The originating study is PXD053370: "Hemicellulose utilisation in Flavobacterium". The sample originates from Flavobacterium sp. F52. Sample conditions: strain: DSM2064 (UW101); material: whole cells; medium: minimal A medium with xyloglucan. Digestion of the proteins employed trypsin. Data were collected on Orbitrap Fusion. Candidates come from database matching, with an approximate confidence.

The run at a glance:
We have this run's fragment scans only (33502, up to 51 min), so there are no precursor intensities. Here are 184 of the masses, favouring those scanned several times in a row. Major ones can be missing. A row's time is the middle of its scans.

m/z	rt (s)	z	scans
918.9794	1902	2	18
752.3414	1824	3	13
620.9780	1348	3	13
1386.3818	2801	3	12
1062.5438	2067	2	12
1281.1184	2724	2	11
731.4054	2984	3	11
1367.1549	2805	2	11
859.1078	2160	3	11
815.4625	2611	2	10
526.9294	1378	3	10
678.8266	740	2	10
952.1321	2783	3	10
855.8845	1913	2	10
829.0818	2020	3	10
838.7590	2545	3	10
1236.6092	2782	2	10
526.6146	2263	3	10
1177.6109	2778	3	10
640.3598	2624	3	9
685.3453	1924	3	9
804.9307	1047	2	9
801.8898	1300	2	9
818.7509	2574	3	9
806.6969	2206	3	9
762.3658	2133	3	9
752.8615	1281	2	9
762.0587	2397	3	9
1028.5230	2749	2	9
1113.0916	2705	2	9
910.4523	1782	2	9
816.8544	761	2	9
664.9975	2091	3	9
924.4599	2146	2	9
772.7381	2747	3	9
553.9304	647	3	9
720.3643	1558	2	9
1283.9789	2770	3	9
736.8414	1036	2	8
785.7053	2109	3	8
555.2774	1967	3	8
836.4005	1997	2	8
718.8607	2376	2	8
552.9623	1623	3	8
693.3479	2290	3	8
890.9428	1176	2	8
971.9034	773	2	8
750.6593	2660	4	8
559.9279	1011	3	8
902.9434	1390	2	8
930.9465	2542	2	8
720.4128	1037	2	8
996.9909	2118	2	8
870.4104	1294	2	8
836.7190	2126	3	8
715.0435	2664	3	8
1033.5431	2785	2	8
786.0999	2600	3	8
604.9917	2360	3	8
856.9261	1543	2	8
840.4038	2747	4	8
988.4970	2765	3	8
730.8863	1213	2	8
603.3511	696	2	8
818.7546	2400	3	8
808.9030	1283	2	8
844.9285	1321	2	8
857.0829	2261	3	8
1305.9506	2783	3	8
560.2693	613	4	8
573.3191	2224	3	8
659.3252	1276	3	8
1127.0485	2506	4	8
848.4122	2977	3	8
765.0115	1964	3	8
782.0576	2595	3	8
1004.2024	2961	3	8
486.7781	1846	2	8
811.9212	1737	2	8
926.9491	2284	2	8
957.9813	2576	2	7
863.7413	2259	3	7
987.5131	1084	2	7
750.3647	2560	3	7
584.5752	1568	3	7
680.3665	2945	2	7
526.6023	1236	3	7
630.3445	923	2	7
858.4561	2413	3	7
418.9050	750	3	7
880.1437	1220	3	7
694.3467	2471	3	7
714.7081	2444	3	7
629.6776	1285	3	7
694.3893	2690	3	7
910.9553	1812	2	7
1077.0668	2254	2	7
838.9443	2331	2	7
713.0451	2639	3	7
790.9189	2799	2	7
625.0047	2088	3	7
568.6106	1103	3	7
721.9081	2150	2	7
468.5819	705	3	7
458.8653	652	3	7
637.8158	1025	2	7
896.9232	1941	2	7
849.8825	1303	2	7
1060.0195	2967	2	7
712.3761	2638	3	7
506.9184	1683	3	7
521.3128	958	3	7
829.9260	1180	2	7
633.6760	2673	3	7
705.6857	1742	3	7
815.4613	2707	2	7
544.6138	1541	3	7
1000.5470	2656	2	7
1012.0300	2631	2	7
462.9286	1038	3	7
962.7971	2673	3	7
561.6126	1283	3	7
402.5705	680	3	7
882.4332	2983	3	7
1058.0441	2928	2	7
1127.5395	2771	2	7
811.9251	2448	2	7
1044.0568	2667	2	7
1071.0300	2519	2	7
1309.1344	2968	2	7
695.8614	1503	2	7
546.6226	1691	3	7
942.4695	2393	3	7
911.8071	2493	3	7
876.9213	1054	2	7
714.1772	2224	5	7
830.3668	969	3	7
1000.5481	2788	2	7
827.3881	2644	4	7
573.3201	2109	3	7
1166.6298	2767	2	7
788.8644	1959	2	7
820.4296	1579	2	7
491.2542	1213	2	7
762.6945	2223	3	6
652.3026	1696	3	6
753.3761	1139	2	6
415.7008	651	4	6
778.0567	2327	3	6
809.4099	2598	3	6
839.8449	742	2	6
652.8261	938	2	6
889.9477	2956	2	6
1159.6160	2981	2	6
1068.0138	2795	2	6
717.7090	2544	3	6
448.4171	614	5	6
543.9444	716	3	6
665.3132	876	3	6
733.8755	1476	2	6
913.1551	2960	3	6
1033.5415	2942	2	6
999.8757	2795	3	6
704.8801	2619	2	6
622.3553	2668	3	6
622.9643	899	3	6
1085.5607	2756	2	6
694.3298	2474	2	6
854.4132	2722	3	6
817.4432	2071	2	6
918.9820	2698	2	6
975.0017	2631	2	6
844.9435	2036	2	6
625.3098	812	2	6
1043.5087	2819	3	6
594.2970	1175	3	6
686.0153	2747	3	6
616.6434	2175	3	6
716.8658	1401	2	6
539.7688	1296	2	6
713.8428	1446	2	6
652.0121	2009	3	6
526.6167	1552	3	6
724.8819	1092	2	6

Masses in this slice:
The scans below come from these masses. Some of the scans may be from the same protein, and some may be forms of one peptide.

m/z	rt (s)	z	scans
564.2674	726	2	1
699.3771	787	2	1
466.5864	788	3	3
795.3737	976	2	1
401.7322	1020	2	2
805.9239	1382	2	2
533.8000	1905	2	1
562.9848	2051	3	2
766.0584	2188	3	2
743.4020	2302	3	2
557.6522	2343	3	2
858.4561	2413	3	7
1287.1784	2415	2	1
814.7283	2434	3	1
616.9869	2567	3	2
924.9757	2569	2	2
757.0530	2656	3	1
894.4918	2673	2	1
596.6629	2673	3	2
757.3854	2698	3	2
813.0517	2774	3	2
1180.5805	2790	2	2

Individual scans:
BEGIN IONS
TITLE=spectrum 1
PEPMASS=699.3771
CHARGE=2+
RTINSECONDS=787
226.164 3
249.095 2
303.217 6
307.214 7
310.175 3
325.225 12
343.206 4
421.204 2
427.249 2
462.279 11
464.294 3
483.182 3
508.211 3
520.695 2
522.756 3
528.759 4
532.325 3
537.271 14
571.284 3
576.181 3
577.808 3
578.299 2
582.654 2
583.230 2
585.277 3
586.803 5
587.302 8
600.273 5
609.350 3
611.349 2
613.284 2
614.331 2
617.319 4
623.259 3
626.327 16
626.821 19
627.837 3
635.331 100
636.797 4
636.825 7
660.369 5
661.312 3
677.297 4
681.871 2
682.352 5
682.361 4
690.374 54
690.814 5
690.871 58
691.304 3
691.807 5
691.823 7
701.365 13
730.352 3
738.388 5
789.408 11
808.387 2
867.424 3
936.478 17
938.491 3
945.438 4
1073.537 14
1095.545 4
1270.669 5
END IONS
Best match: KPVHFEEIDRK - very high, 99%
Peak identities: 303.217 (y2), 307.214 (b3-H2O), 325.225 (b3), 462.279 (b4), 528.759 (y8-NH3(2+)), 537.271 (y8(2+)), 578.299 (y9-NH3(2+)), 586.803 (y9(2+)), 609.350 (b5), 617.319 (b10-H2O(2+)), 626.327 (b10(2+)), 626.821 (y10-NH3(2+)), 635.331 (y10(2+)), 660.369 (y5), 690.374 (parent-H2O(2+)), 690.871 (parent-NH3(2+)), 738.388 (b6), 789.408 (y6), 867.424 (b7), 936.478 (y7), 1073.537 (y8), 1095.545 (b9)

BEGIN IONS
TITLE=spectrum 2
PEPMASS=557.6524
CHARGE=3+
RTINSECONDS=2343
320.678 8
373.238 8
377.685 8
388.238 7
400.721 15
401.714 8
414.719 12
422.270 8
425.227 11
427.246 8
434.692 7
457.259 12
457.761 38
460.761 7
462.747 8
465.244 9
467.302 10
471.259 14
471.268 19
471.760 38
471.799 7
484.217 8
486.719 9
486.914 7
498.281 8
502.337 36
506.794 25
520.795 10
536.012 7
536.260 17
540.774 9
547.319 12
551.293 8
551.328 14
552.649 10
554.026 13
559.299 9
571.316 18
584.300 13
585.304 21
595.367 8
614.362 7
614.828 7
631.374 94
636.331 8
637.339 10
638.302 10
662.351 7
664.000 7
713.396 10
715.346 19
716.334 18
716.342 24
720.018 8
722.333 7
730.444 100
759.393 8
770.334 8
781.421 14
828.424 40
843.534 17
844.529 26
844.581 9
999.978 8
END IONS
Best match: DKKPDMILVETIIR - high, 90%
Peak identities: 414.719 (b7(2+)), 422.270 (y7(2+)), 462.747 (b8-NH3(2+)), 471.259 (b8(2+)), 502.337 (y4), 520.795 (b9(2+)), 584.300 (b5), 585.304 (b10(2+)), 614.362 (y5-NH3), 631.374 (y5), 715.346 (b6), 730.444 (y6), 828.424 (b7), 843.534 (y7)

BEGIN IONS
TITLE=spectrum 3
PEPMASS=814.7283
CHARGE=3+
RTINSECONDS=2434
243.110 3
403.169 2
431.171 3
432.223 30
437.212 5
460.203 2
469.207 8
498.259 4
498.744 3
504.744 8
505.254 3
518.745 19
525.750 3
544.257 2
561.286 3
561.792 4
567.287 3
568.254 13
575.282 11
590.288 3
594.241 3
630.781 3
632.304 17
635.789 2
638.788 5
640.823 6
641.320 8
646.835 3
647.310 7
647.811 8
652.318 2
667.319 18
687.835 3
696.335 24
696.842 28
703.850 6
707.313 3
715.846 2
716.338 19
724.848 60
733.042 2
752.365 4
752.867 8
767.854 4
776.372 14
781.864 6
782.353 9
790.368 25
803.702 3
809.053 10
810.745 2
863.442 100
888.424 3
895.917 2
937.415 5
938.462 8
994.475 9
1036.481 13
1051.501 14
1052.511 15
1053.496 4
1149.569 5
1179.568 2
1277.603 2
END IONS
Best match: GDFHHITEVINQGMPVVMFDR - very high, 99%
Peak identities: 243.110 (internal-NQ), 431.171 (internal-NQGM), 432.223 (y7(2+)), 437.212 (y3), 460.203 (b8-H2O(2+)), 469.207 (b8(2+)), 518.745 (b9(2+)), 568.254 (y4), 575.282 (b10(2+)), 590.288 (y10(2+)), 594.241 (b5), 632.304 (b11(2+)), 638.788 (y11-NH3(2+)), 647.310 (y11(2+)), 647.811 (y11(2+) iso1), 667.319 (y5), 687.835 (b12-NH3(2+)), 696.335 (b12(2+)), 696.842 (b12(2+) iso1), 703.850 (y12(2+)), 707.313 (b6), 715.846 (b13-H2O(2+)), 716.338 (b13-NH3(2+)), 724.848 (b13(2+)), 781.864 (b14-NH3(2+)), 790.368 (b14(2+)), 809.053 (parent-NH3(3+)), 863.442 (y7), 888.424 (b16(2+)), 937.415 (b8), 994.475 (y8), 1036.481 (b9), 1051.501 (y9), 1052.511 (y9 iso1), 1053.496 (y18-NH3(2+)), 1149.569 (b10), 1179.568 (y10)

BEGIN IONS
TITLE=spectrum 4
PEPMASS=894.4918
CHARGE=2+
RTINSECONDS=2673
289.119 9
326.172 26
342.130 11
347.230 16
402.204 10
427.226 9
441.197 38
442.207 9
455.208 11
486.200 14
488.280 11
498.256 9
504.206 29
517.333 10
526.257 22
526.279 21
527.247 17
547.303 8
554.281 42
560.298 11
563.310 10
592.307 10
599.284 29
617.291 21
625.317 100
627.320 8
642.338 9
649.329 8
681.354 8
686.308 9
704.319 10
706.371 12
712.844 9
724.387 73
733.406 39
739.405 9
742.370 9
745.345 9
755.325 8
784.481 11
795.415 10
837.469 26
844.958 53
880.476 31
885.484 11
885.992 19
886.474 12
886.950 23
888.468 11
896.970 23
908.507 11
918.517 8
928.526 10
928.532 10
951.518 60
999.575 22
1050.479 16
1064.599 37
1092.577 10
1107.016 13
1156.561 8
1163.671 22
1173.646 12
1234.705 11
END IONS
Best match: VPEDLAVIAFTDGIISK - very high, 99%
Peak identities: 326.172 (b3), 342.130 (internal-PED), 347.230 (y3), 441.197 (b4), 517.333 (y5), 554.281 (b5), 625.317 (b6), 706.371 (b7-H2O), 724.387 (b7), 733.406 (y7), 837.469 (b8), 844.958 (y16(2+)), 880.476 (y8), 885.484 (parent-H2O(2+)), 885.992 (parent-H2O(2+) iso1), 908.507 (b9), 951.518 (y9), 1064.599 (y10), 1163.671 (y11), 1234.705 (y12)

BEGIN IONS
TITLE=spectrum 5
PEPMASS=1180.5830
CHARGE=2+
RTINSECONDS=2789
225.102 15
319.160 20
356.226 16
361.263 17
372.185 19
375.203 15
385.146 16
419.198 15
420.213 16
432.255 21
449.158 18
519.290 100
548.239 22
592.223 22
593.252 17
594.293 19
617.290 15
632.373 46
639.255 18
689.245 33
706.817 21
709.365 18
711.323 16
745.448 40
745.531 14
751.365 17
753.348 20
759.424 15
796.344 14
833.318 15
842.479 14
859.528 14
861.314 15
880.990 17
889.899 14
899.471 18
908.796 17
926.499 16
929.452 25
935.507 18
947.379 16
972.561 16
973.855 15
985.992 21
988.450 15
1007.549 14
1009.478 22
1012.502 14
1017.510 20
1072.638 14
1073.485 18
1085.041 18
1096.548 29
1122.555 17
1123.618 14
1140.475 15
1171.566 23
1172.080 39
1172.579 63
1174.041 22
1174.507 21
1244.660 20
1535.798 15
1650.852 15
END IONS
Best match: no peptide assigned

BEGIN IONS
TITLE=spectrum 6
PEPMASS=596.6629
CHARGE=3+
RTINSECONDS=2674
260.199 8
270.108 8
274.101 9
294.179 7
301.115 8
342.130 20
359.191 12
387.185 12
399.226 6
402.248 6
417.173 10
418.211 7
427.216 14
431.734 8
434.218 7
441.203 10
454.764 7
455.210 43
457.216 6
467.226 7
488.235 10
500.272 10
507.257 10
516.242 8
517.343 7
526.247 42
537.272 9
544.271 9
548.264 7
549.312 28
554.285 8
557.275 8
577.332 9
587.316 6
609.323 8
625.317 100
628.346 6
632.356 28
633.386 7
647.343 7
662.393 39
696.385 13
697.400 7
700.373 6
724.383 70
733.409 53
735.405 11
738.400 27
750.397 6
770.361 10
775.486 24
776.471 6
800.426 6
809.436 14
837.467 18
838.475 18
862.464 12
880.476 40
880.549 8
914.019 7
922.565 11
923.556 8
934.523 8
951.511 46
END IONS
Same neutral mass as scan 4, at another charge and at about the same time. Shared peaks include scan 4's b5, b6, b7, b8, y5, y7, y8 and y9.
Best match: VPEDLAVIAFTDGIISK - very high, 99%
Peak identities: 274.101 (internal-TDG), 342.130 (internal-PED), 387.185 (internal-TDGI), 399.226 (internal-DLAV), 431.734 (y8-H2O(2+)), 441.203 (b4), 455.210 (internal-PEDL), 517.343 (y5), 526.247 (internal-PEDLA), 554.285 (b5), 625.317 (b6), 632.356 (y6), 724.383 (b7), 733.409 (y7), 837.467 (b8), 838.475 (b8 iso1), 862.464 (y8-H2O), 880.476 (y8), 951.511 (y9)

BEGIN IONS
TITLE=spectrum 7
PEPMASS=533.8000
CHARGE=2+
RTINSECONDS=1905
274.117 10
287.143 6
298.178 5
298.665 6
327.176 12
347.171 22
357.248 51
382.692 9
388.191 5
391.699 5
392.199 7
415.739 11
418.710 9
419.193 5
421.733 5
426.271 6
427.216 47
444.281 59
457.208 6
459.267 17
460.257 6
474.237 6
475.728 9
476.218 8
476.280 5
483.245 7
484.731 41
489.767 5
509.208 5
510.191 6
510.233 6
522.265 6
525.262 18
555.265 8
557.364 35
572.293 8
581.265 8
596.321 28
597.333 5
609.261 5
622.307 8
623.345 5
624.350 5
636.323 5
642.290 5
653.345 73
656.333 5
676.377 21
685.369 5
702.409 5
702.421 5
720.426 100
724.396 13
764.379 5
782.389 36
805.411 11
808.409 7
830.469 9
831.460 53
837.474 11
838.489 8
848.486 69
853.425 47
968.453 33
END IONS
Best match: AFQYLSPIK - very high, 99%
Peak identities: 298.178 (internal-LSP), 347.171 (b3), 357.248 (y3), 415.739 (y7-H2O(2+)), 426.271 (y4-H2O), 444.281 (y4), 489.767 (y8-NH3(2+)), 510.233 (b4), 557.364 (y5), 702.421 (y6-H2O), 720.426 (y6), 830.469 (y7-H2O), 831.460 (y7-NH3), 848.486 (y7)

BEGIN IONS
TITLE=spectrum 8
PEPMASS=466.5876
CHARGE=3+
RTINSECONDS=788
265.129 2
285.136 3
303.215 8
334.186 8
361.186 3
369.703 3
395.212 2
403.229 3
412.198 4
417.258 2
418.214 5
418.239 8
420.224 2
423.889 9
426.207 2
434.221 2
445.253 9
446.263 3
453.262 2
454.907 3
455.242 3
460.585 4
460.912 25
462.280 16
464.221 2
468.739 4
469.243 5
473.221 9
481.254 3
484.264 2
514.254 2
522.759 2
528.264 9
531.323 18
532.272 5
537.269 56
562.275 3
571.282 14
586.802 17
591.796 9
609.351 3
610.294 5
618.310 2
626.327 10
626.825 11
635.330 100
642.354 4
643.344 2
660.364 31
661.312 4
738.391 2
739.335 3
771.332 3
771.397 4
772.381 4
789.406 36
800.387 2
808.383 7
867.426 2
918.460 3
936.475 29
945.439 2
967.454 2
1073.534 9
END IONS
Same neutral mass as scan 1, in a different charge state and at about the same time. The peaks in common include that scan's y2, y5, y6, y7, y8, y8(2+), y9(2+) and y10(2+).
Best match: KPVHFEEIDRK - very high, 99%
Peak identities: 303.215 (y2), 334.186 (internal-PVH), 361.186 (b6-NH3(2+)), 369.703 (b6(2+)), 395.212 (y6(2+)), 418.239 (y3), 423.889 (y10(3+)), 434.221 (b7(2+)), 445.253 (b4-NH3), 460.585 (parent-H2O(3+)), 460.912 (parent-NH3(3+)), 462.280 (b4), 468.739 (y7(2+)), 481.254 (internal-PVHF), 528.264 (y8-H2O(2+)), 531.323 (y4), 537.269 (y8(2+)), 586.802 (y9(2+)), 609.351 (b5), 610.294 (internal-PVHFE), 626.327 (b10(2+)), 626.825 (b10(2+) iso1), 635.330 (y10(2+)), 642.354 (y5-H2O), 643.344 (y5-NH3), 660.364 (y5), 738.391 (b6), 739.335 (internal-PVHFEE), 771.397 (y6-H2O), 772.381 (y6-NH3), 789.406 (y6), 867.426 (b7), 918.460 (y7-H2O), 936.475 (y7), 1073.534 (y8)

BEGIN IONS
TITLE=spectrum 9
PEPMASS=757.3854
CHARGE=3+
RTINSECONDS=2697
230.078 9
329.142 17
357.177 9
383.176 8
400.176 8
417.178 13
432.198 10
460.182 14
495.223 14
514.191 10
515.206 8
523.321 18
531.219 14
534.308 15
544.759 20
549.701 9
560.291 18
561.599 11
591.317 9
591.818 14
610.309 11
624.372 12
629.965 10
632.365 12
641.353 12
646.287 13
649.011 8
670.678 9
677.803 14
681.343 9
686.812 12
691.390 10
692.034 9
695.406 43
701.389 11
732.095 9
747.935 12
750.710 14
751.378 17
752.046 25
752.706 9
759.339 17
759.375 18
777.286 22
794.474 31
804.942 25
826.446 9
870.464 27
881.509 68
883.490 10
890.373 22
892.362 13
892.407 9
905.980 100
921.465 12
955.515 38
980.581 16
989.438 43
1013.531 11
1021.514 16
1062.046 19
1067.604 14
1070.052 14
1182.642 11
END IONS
Best match: MN[Deamidated]NVAMDIVVDSVSVATTFKK - low, 60% or MNN[Deamidated]VAMDIVVDSVSVATTFKK - low, 40%
Peak identities (best match): 230.078 (internal-N[Deamidated]N), 329.142 (internal-N[Deamidated]NV), 417.178 (internal-VAMD), 460.182 (b4), 514.191 (b5-NH3), 523.321 (y4), 531.219 (b5), 534.308 (y10(2+)), 591.818 (y11(2+)), 624.372 (y5), 641.353 (y12(2+)), 695.406 (y6), 751.378 (parent-H2O(3+)), 777.286 (b7), 794.474 (y7), 804.942 (y15(2+)), 870.464 (y16(2+)), 881.509 (y8), 890.373 (b8), 905.980 (y17(2+)), 955.515 (y18(2+)), 980.581 (y9), 989.438 (b9), 1067.604 (y10), 1070.052 (y20(2+)), 1182.642 (y11)

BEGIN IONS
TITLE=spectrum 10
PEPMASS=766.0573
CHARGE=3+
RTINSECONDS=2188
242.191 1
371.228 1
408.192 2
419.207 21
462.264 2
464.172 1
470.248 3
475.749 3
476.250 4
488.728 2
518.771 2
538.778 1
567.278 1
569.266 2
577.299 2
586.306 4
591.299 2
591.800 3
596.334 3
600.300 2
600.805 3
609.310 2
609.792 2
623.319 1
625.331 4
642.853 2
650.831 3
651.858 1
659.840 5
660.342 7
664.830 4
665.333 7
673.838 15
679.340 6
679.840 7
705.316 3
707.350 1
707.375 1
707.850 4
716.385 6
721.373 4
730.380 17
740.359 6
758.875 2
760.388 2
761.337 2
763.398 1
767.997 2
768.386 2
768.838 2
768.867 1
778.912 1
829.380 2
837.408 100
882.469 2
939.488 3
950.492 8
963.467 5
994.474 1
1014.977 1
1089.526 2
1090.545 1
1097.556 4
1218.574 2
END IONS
Best match: ELKPGAGQTGPYFIPDYSISR - very high, 99%
Peak identities: 371.228 (b3), 408.192 (internal-PYF), 419.207 (y7(2+)), 462.264 (y4), 470.248 (b10(2+)), 475.749 (y8(2+)), 518.771 (b11(2+)), 591.299 (b12-H2O(2+)), 591.800 (b12-NH3(2+)), 596.334 (b6), 600.300 (b12(2+)), 625.331 (y5), 664.830 (b13-H2O(2+)), 665.333 (b13-NH3(2+)), 673.838 (b13(2+)), 679.340 (y11(2+)), 679.840 (y11(2+) iso1), 707.850 (y12(2+)), 721.373 (b14-H2O(2+)), 730.380 (b14(2+)), 740.359 (y6), 760.388 (parent-NH3(3+)), 763.398 (b8-H2O), 778.912 (b15(2+)), 837.408 (y7), 882.469 (b9), 939.488 (b10), 950.492 (y8), 963.467 (y18(2+)), 1097.556 (y9)

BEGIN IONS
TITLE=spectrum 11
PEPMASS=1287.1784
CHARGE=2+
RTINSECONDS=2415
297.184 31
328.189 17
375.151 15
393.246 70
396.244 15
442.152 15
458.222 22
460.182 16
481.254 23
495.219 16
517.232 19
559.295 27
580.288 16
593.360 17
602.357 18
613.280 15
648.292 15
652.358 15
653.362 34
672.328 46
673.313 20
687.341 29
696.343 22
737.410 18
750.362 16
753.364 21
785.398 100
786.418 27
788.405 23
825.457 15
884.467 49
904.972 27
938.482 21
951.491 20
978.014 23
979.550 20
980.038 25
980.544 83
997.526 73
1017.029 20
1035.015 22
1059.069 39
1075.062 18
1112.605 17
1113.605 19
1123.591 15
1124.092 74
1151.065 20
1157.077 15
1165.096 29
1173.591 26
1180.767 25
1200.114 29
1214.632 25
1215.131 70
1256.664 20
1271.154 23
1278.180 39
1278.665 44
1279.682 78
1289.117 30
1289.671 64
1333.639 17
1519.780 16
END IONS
Best match: LVDEGTGIVLNTHNIPYGSSIFVK - high, 90%
Peak identities: 328.189 (b3), 393.246 (y3), 593.360 (y5), 672.328 (b7), 737.410 (y7), 785.398 (b8), 884.467 (b9), 938.482 (b18-H2O(2+)), 979.550 (b10-H2O), 980.038 (y18(2+)), 997.526 (y9), 1059.069 (y20(2+)), 1123.591 (y21(2+)), 1278.180 (parent-H2O(2+)), 1278.665 (parent-NH3(2+))

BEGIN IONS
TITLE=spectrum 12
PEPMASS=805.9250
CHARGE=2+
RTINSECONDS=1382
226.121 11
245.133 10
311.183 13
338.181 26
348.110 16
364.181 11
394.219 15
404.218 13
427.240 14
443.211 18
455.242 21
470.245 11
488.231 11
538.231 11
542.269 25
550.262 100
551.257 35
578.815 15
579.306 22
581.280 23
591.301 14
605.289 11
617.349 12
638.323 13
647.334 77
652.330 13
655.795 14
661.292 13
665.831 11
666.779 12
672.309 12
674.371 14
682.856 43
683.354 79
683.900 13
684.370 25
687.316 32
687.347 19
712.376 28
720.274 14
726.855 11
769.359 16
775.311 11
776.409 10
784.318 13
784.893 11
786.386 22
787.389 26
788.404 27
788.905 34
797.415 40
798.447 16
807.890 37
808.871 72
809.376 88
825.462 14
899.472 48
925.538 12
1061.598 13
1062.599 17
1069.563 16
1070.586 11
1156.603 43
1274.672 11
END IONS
Best match: FVAHSGLIVHPDYR - very high, 99%
Peak identities: 338.181 (y2), 455.242 (b4), 542.269 (b5), 550.262 (y4), 578.815 (y10(2+)), 581.280 (b6-H2O), 638.323 (y11-H2O(2+)), 647.334 (y11(2+)), 682.856 (y12(2+)), 687.316 (y5), 712.376 (b7), 769.359 (y6-NH3), 786.386 (y6), 797.415 (parent-NH3(2+)), 825.462 (b8), 899.472 (y7), 1061.598 (b10), 1069.563 (y9), 1156.603 (y10)

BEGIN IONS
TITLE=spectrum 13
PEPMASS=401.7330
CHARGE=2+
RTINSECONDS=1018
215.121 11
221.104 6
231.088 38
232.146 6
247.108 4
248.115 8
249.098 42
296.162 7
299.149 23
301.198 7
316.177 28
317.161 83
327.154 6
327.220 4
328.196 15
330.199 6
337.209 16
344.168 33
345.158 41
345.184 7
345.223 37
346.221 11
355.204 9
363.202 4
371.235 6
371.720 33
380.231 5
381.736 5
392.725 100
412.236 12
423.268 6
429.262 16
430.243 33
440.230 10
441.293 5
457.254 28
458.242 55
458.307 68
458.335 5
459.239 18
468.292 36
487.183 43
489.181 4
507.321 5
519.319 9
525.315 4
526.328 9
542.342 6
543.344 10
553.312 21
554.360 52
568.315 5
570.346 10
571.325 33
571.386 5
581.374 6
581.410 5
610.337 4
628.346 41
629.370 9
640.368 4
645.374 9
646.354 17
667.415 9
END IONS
Best match: MNVLLGR - low, 55% or PMTKIGR - very low, 15%
Peak identities (best match): 317.161 (a3), 328.196 (y3-NH3), 345.158 (b3), 345.223 (y3), 392.725 (parent-H2O(2+)), 430.243 (a4), 440.230 (b4-H2O), 458.242 (b4), 458.307 (y4), 553.312 (b5-H2O), 571.325 (b5), 610.337 (b6-H2O), 628.346 (b6)

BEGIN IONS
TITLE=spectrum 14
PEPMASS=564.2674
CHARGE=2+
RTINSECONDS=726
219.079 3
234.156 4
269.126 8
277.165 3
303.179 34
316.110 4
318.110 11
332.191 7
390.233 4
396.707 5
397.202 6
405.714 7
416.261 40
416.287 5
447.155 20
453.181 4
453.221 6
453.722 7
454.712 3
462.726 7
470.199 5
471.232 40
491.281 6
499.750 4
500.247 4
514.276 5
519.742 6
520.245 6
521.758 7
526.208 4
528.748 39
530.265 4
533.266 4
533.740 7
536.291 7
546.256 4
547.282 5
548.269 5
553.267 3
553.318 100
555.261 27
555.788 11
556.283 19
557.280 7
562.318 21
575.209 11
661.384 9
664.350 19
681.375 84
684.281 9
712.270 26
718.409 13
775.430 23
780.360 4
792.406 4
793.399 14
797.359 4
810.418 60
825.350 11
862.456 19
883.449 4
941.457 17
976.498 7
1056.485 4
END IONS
Best match: ADMEQHIQR - very high, 99%
Peak identities: 277.165 (y4(2+)), 303.179 (y2), 318.110 (b3), 396.707 (y6-H2O(2+)), 397.202 (y6-NH3(2+)), 405.714 (y6(2+)), 416.261 (y3), 447.155 (b4), 462.726 (y7-NH3(2+)), 471.232 (y7(2+)), 519.742 (y8-H2O(2+)), 520.245 (y8-H2O(2+) iso1), 526.208 (internal-MEQH), 528.748 (y8(2+)), 536.291 (y4-NH3), 553.318 (y4), 555.261 (parent-H2O(2+)), 575.209 (b5), 664.350 (y5-NH3), 681.375 (y5), 712.270 (b6), 792.406 (y6-H2O), 793.399 (y6-NH3), 797.359 (a7), 810.418 (y6), 825.350 (b7), 941.457 (y7), 1056.485 (y8)

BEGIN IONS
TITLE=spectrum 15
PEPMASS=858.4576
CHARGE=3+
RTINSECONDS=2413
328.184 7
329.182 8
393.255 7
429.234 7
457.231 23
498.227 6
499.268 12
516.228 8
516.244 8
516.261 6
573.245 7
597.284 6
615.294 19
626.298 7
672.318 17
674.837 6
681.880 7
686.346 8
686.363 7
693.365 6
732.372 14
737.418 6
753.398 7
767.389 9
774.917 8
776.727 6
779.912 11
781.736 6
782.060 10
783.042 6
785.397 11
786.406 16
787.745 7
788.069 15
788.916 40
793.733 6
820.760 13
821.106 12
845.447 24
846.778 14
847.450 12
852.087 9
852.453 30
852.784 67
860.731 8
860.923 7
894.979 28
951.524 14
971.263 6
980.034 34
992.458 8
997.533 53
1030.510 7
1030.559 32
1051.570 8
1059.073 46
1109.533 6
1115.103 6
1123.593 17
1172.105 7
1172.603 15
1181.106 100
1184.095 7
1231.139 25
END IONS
Same neutral mass as scan 11, in a different charge state and at about the same time. Shared peaks include that scan's b7, b8, y3, y7, y9, y18(2+), y20(2+) and y21(2+).
Best match: LVDEGTGIVLNTHNIPYGSSIFVK - very high, 99%
Peak identities: 328.184 (b3), 329.182 (internal-LNT), 393.255 (y3), 429.234 (a4), 457.231 (b4), 499.268 (y9(2+)), 597.284 (b6-H2O), 615.294 (b6), 672.318 (b7), 732.372 (b14(2+)), 737.418 (y7), 767.389 (b8-H2O), 779.912 (b15-H2O(2+)), 785.397 (b8), 788.916 (b15(2+)), 820.760 (y23(3+)), 845.447 (y15(2+)), 852.453 (parent-H2O(3+)), 852.784 (parent-NH3(3+)), 894.979 (y16(2+)), 951.524 (y17(2+)), 980.034 (y18(2+)), 997.533 (y9), 1030.559 (y19(2+)), 1059.073 (y20(2+)), 1123.593 (y21(2+)), 1172.105 (y22-H2O(2+)), 1172.603 (y22-NH3(2+)), 1181.106 (y22(2+))

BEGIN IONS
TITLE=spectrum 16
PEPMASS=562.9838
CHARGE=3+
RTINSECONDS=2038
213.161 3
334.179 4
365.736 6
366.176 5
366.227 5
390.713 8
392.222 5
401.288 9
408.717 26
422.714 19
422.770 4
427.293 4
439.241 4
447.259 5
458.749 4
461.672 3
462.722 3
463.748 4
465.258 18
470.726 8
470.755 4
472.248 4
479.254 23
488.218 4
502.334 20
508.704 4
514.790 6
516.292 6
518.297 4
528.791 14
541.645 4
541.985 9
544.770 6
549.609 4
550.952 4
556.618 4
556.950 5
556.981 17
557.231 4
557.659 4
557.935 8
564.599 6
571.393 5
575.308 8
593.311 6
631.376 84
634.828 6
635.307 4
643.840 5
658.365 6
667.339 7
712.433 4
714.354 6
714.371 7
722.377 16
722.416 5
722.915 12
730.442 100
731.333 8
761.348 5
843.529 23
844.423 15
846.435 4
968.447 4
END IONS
Relative to scan 2, the neutral mass is about 15.99 Da heavier. The peaks in common include scan 2's y4, y5, y6 and y7. Moved by the same mass, divided by the ion's charge: scan 2's b6 to 731.333, b7 to 844.423, b7(2+) to 422.714, b8(2+) to 479.254, b9(2+) to 528.791.
Best match: DKKPDM[Oxidation]ILVETIIR - very high, 99%
Peak identities: 213.161 (internal-LV), 366.176 (b6(2+)), 401.288 (y3), 422.714 (b7(2+)), 479.254 (b8(2+)), 488.218 (internal-KPDM[Oxidation]), 502.334 (y4), 528.791 (b9(2+)), 556.981 (parent-H2O(3+)), 593.311 (b10(2+)), 631.376 (y5), 634.828 (b11-H2O(2+)), 643.840 (b11(2+)), 658.365 (y11(2+)), 667.339 (b6-CH4SO), 712.433 (y6-H2O), 722.416 (y12(2+)), 730.442 (y6), 731.333 (b6), 843.529 (y7), 844.423 (b7)

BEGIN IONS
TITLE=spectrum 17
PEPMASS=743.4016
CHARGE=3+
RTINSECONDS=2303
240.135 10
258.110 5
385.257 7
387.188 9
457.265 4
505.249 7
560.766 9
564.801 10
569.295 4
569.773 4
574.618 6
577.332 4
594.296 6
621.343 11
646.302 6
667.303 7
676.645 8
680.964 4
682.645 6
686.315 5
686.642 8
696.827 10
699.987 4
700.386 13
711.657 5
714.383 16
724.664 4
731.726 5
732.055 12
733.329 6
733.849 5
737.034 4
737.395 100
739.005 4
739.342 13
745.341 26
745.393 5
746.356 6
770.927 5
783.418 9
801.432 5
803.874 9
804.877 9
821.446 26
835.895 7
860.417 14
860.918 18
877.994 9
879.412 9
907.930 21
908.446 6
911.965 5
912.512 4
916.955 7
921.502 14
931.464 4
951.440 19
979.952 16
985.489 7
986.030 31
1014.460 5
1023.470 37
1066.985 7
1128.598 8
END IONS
Best match: EKESLTLWITDDANKVPIR - very high, 99%
Peak identities: 240.135 (b2-H2O), 385.257 (y3), 387.188 (b3), 564.801 (y10(2+)), 569.295 (b5-H2O), 621.343 (y11(2+)), 700.386 (y18(3+)), 714.383 (y12(2+)), 737.395 (parent-H2O(3+)), 770.927 (y13(2+)), 783.418 (b7-H2O), 801.432 (b7), 821.446 (y14(2+)), 877.994 (y15(2+)), 912.512 (y8), 921.502 (y16(2+)), 986.030 (y17(2+)), 1128.598 (y10)

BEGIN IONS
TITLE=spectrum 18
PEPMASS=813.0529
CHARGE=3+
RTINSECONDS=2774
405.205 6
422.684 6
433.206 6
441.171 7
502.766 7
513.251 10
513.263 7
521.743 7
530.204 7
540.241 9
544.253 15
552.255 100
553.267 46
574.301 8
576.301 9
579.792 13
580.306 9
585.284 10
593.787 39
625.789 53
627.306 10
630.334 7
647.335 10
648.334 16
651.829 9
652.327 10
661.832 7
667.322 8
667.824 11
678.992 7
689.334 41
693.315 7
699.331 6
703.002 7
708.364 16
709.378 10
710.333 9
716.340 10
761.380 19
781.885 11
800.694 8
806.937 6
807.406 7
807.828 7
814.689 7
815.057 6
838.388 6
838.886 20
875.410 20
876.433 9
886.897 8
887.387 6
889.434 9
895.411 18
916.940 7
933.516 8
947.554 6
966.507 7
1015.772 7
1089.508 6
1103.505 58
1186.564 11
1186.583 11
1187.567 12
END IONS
Best match: VTEFGINPDNVFPMWDWVGGR at M+1 - high, 90%
Peak identities: 441.171 (internal-NPDN), 530.204 (internal-PMWD), 552.255 (y9(2+)), 574.301 (y5), 625.789 (y10(2+)), 647.335 (b6), 648.334 (b6 iso1), 689.334 (y6), 703.002 (y18(3+)), 761.380 (b7), 838.388 (y14(2+)), 838.886 (y14(2+) iso1), 875.410 (y7), 886.897 (y15-NH3(2+)), 895.411 (y15(2+)), 1103.505 (y9), 1186.583 (b11)

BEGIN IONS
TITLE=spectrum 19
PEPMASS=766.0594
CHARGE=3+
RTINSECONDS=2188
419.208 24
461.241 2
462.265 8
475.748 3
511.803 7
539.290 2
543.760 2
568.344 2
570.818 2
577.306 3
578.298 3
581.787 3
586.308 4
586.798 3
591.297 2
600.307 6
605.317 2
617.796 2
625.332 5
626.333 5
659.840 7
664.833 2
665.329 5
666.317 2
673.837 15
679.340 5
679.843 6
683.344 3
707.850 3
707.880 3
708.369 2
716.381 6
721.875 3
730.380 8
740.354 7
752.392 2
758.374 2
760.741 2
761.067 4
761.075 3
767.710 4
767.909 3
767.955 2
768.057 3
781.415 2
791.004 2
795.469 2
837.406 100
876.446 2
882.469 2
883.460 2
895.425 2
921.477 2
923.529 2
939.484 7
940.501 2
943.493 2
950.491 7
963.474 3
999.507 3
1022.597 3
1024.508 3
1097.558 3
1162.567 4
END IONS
The same precursor as scan 10 and at about the same time. Recurring here: scan 10's y7, y7(2+), y8, y8(2+), y9, y11(2+), y12(2+) and y18(2+).
Best match: ELKPGAGQTGPYFIPDYSISR - very high, 99%
Peak identities: 419.208 (y7(2+)), 461.241 (b10-H2O(2+)), 462.265 (y4), 475.748 (y8(2+)), 591.297 (b12-H2O(2+)), 600.307 (b12(2+)), 625.332 (y5), 664.833 (b13-H2O(2+)), 665.329 (b13-NH3(2+)), 673.837 (b13(2+)), 679.340 (y11(2+)), 679.843 (y11(2+) iso1), 707.850 (y12(2+)), 730.380 (b14(2+)), 740.354 (y6), 758.374 (y13(2+)), 781.415 (b8), 837.406 (y7), 882.469 (b9), 921.477 (b10-H2O), 939.484 (b10), 950.491 (y8), 963.474 (y18(2+)), 1097.558 (y9)

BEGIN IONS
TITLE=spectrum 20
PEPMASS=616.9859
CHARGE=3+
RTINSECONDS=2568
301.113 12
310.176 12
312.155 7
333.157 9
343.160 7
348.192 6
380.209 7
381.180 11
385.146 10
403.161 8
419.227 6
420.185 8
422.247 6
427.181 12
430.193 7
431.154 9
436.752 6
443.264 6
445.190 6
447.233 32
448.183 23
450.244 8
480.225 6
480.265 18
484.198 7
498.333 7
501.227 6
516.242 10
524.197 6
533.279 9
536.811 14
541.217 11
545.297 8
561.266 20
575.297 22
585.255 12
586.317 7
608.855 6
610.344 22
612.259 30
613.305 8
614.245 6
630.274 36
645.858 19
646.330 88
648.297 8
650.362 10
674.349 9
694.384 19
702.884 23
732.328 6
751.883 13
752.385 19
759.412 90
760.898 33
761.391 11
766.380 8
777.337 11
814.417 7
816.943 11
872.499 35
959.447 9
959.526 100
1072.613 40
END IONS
Best match: ESLDNAFISIIAQHYK - very high, 99%
Peak identities: 301.113 (internal-DNA), 310.176 (y2), 312.155 (b3-H2O), 333.157 (internal-NAF), 343.160 (internal-LDN), 348.192 (internal-FIS), 380.209 (y6(2+)), 419.227 (internal-AFIS), 427.181 (b4-H2O), 430.193 (internal-SLDN), 436.752 (y7(2+)), 445.190 (b4), 447.233 (y3), 448.183 (internal-DNAF), 450.244 (internal-IAQH), 480.265 (y8(2+)), 536.811 (y9(2+)), 541.217 (b5-H2O), 575.297 (y4), 610.344 (y10(2+)), 612.259 (b6-H2O), 630.274 (b6), 645.858 (y11(2+)), 646.330 (y5), 702.884 (y12(2+)), 751.883 (y13-NH3(2+)), 752.385 (y13-NH3(2+) iso1), 759.412 (y6), 761.391 (b14-H2O(2+)), 777.337 (b7), 816.943 (y14(2+)), 872.499 (y7), 959.447 (b9-H2O), 959.526 (y8), 1072.613 (y9)

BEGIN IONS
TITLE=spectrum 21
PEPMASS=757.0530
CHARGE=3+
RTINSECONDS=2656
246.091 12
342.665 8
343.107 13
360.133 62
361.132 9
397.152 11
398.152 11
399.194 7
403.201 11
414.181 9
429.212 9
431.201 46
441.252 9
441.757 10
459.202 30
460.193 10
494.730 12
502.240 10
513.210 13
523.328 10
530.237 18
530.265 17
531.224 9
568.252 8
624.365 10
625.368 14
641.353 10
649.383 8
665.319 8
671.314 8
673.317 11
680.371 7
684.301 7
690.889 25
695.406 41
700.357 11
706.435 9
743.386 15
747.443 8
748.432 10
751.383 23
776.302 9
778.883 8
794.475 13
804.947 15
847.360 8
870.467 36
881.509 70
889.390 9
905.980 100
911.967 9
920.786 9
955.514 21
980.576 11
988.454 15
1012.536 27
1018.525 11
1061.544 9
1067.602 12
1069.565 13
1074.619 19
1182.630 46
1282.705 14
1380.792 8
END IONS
Best match: MNNVAMDIVVDSVSVATTFKK - very high, 99%
Peak identities: 246.091 (b2), 343.107 (b3-NH3), 360.133 (b3), 441.252 (y8(2+)), 441.757 (y8(2+) iso1), 459.202 (b4), 502.240 (a5), 513.210 (b5-NH3), 523.328 (y4), 530.237 (b5), 624.365 (y5), 641.353 (y12(2+)), 690.889 (y13(2+)), 695.406 (y6), 747.443 (y14(2+)), 751.383 (parent-NH3(3+)), 776.302 (b7), 794.475 (y7), 804.947 (y15(2+)), 870.467 (y16(2+)), 881.509 (y8), 889.390 (b8), 905.980 (y17(2+)), 955.514 (y18(2+)), 980.576 (y9), 988.454 (b9), 1012.536 (y19(2+)), 1067.602 (y10), 1069.565 (y20(2+)), 1182.630 (y11), 1380.792 (y13)

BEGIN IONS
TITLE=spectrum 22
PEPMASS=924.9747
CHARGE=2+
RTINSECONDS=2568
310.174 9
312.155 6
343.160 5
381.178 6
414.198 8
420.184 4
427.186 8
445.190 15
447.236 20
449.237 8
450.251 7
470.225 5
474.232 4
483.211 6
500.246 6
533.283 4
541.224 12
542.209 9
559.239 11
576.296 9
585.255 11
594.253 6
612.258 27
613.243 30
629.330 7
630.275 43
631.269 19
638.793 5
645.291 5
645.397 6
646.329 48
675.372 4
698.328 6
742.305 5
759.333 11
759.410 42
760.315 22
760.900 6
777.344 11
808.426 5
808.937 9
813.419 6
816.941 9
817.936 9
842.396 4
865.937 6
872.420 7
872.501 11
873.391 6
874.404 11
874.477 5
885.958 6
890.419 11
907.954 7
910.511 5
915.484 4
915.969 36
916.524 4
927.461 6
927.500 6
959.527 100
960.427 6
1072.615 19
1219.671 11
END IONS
The same neutral mass as scan 20, in a different charge state and at about the same time. Shared peaks include scan 20's y2, y3, y5, y6, y7, y8, y9 and y14(2+).
Best match: ESLDNAFISIIAQHYK - very high, 99%
Peak identities: 310.174 (y2), 312.155 (b3-H2O), 343.160 (internal-LDN), 414.198 (internal-LDNA), 427.186 (b4-H2O), 445.190 (b4), 447.236 (y3), 541.224 (b5-H2O), 542.209 (b5-NH3), 559.239 (b5), 612.258 (b6-H2O), 613.243 (b6-NH3), 630.275 (b6), 646.329 (y5), 759.333 (b7-H2O), 759.410 (y6), 760.315 (b7-NH3), 777.344 (b7), 808.426 (y14-NH3(2+)), 816.941 (y14(2+)), 872.420 (b8-H2O), 872.501 (y7), 873.391 (b8-NH3), 890.419 (b8), 915.969 (parent-H2O(2+)), 959.527 (y8), 960.427 (b9-NH3), 1072.615 (y9), 1219.671 (y10)

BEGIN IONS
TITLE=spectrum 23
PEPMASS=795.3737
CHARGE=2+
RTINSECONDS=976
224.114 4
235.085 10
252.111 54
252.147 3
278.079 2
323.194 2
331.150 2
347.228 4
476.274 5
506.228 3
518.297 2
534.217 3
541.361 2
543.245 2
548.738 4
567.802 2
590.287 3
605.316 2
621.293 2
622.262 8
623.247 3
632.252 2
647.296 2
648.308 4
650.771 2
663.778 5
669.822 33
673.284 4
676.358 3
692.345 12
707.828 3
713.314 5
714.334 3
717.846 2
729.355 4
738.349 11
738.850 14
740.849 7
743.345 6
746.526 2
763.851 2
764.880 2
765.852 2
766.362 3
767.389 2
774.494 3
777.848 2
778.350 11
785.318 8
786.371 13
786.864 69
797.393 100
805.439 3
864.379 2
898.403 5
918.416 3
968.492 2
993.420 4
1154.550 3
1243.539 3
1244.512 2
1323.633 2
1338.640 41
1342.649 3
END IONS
Best match: NHPSGEYISEETVK - very high, 99%
Peak identities: 224.114 (a2), 235.085 (b2-NH3), 252.111 (b2), 331.150 (b3-H2O), 347.228 (y3), 476.274 (y4), 534.217 (internal-PSGEY), 548.738 (b10-H2O(2+)), 605.316 (y5), 621.293 (y11(2+)), 622.262 (b6), 663.778 (b12-H2O(2+)), 669.822 (y12(2+)), 692.345 (y6), 713.314 (b13-H2O(2+)), 729.355 (y13-H2O(2+)), 738.349 (y13(2+)), 738.850 (y13(2+) iso1), 785.318 (b7), 786.371 (parent-H2O(2+)), 786.864 (parent-NH3(2+)), 805.439 (y7), 898.403 (b8), 968.492 (y8), 1154.550 (y10), 1243.539 (b11), 1338.640 (y12)

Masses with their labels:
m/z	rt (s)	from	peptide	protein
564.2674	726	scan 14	ADMEQHIQR	-
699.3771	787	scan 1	KPVHFEEIDRK	-
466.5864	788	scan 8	KPVHFEEIDRK	-
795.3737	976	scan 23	NHPSGEYISEETVK	-
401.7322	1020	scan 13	MNVLLGR (uncertain)	-
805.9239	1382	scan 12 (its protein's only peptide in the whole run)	FVAHSGLIVHPDYR	N-acetylglutamate synthase, GNAT family (A0AAC9GK52) (rests on one peptide)
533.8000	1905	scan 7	AFQYLSPIK	-
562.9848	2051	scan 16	DKKPDM[Oxidation]ILVETIIR	-
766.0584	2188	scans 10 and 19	ELKPGAGQTGPYFIPDYSISR	-
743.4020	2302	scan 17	EKESLTLWITDDANKVPIR	-
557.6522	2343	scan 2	DKKPDMILVETIIR	-
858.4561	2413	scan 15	LVDEGTGIVLNTHNIPYGSSIFVK	-
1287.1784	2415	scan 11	LVDEGTGIVLNTHNIPYGSSIFVK	-
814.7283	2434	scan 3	GDFHHITEVINQGMPVVMFDR	Periplasmic binding protein/LacI transcriptional regulator (A0A444W2Y2)
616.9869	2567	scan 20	ESLDNAFISIIAQHYK	-
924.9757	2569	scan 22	ESLDNAFISIIAQHYK	-
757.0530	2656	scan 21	MNNVAMDIVVDSVSVATTFKK	-
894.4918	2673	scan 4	VPEDLAVIAFTDGIISK	Periplasmic binding protein/LacI transcriptional regulator (A0A444W2Y2)
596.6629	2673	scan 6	VPEDLAVIAFTDGIISK	Periplasmic binding protein/LacI transcriptional regulator (A0A444W2Y2)
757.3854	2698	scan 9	MN[Deamidated]NVAMDIVVDSVSVATTFKK (site uncertain)	-
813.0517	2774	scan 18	VTEFGINPDNVFPMWDWVGGR at M+1	-
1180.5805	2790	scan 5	not assigned	-

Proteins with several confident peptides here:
- Scans 3, 4 and 6: 2 peptides of Periplasmic binding protein/LacI transcriptional regulator (NU08_1006, A0A444W2Y2, Flavobacterium anhuiense). These scans cover residues 134-154 and 269-285 of its 343 residues.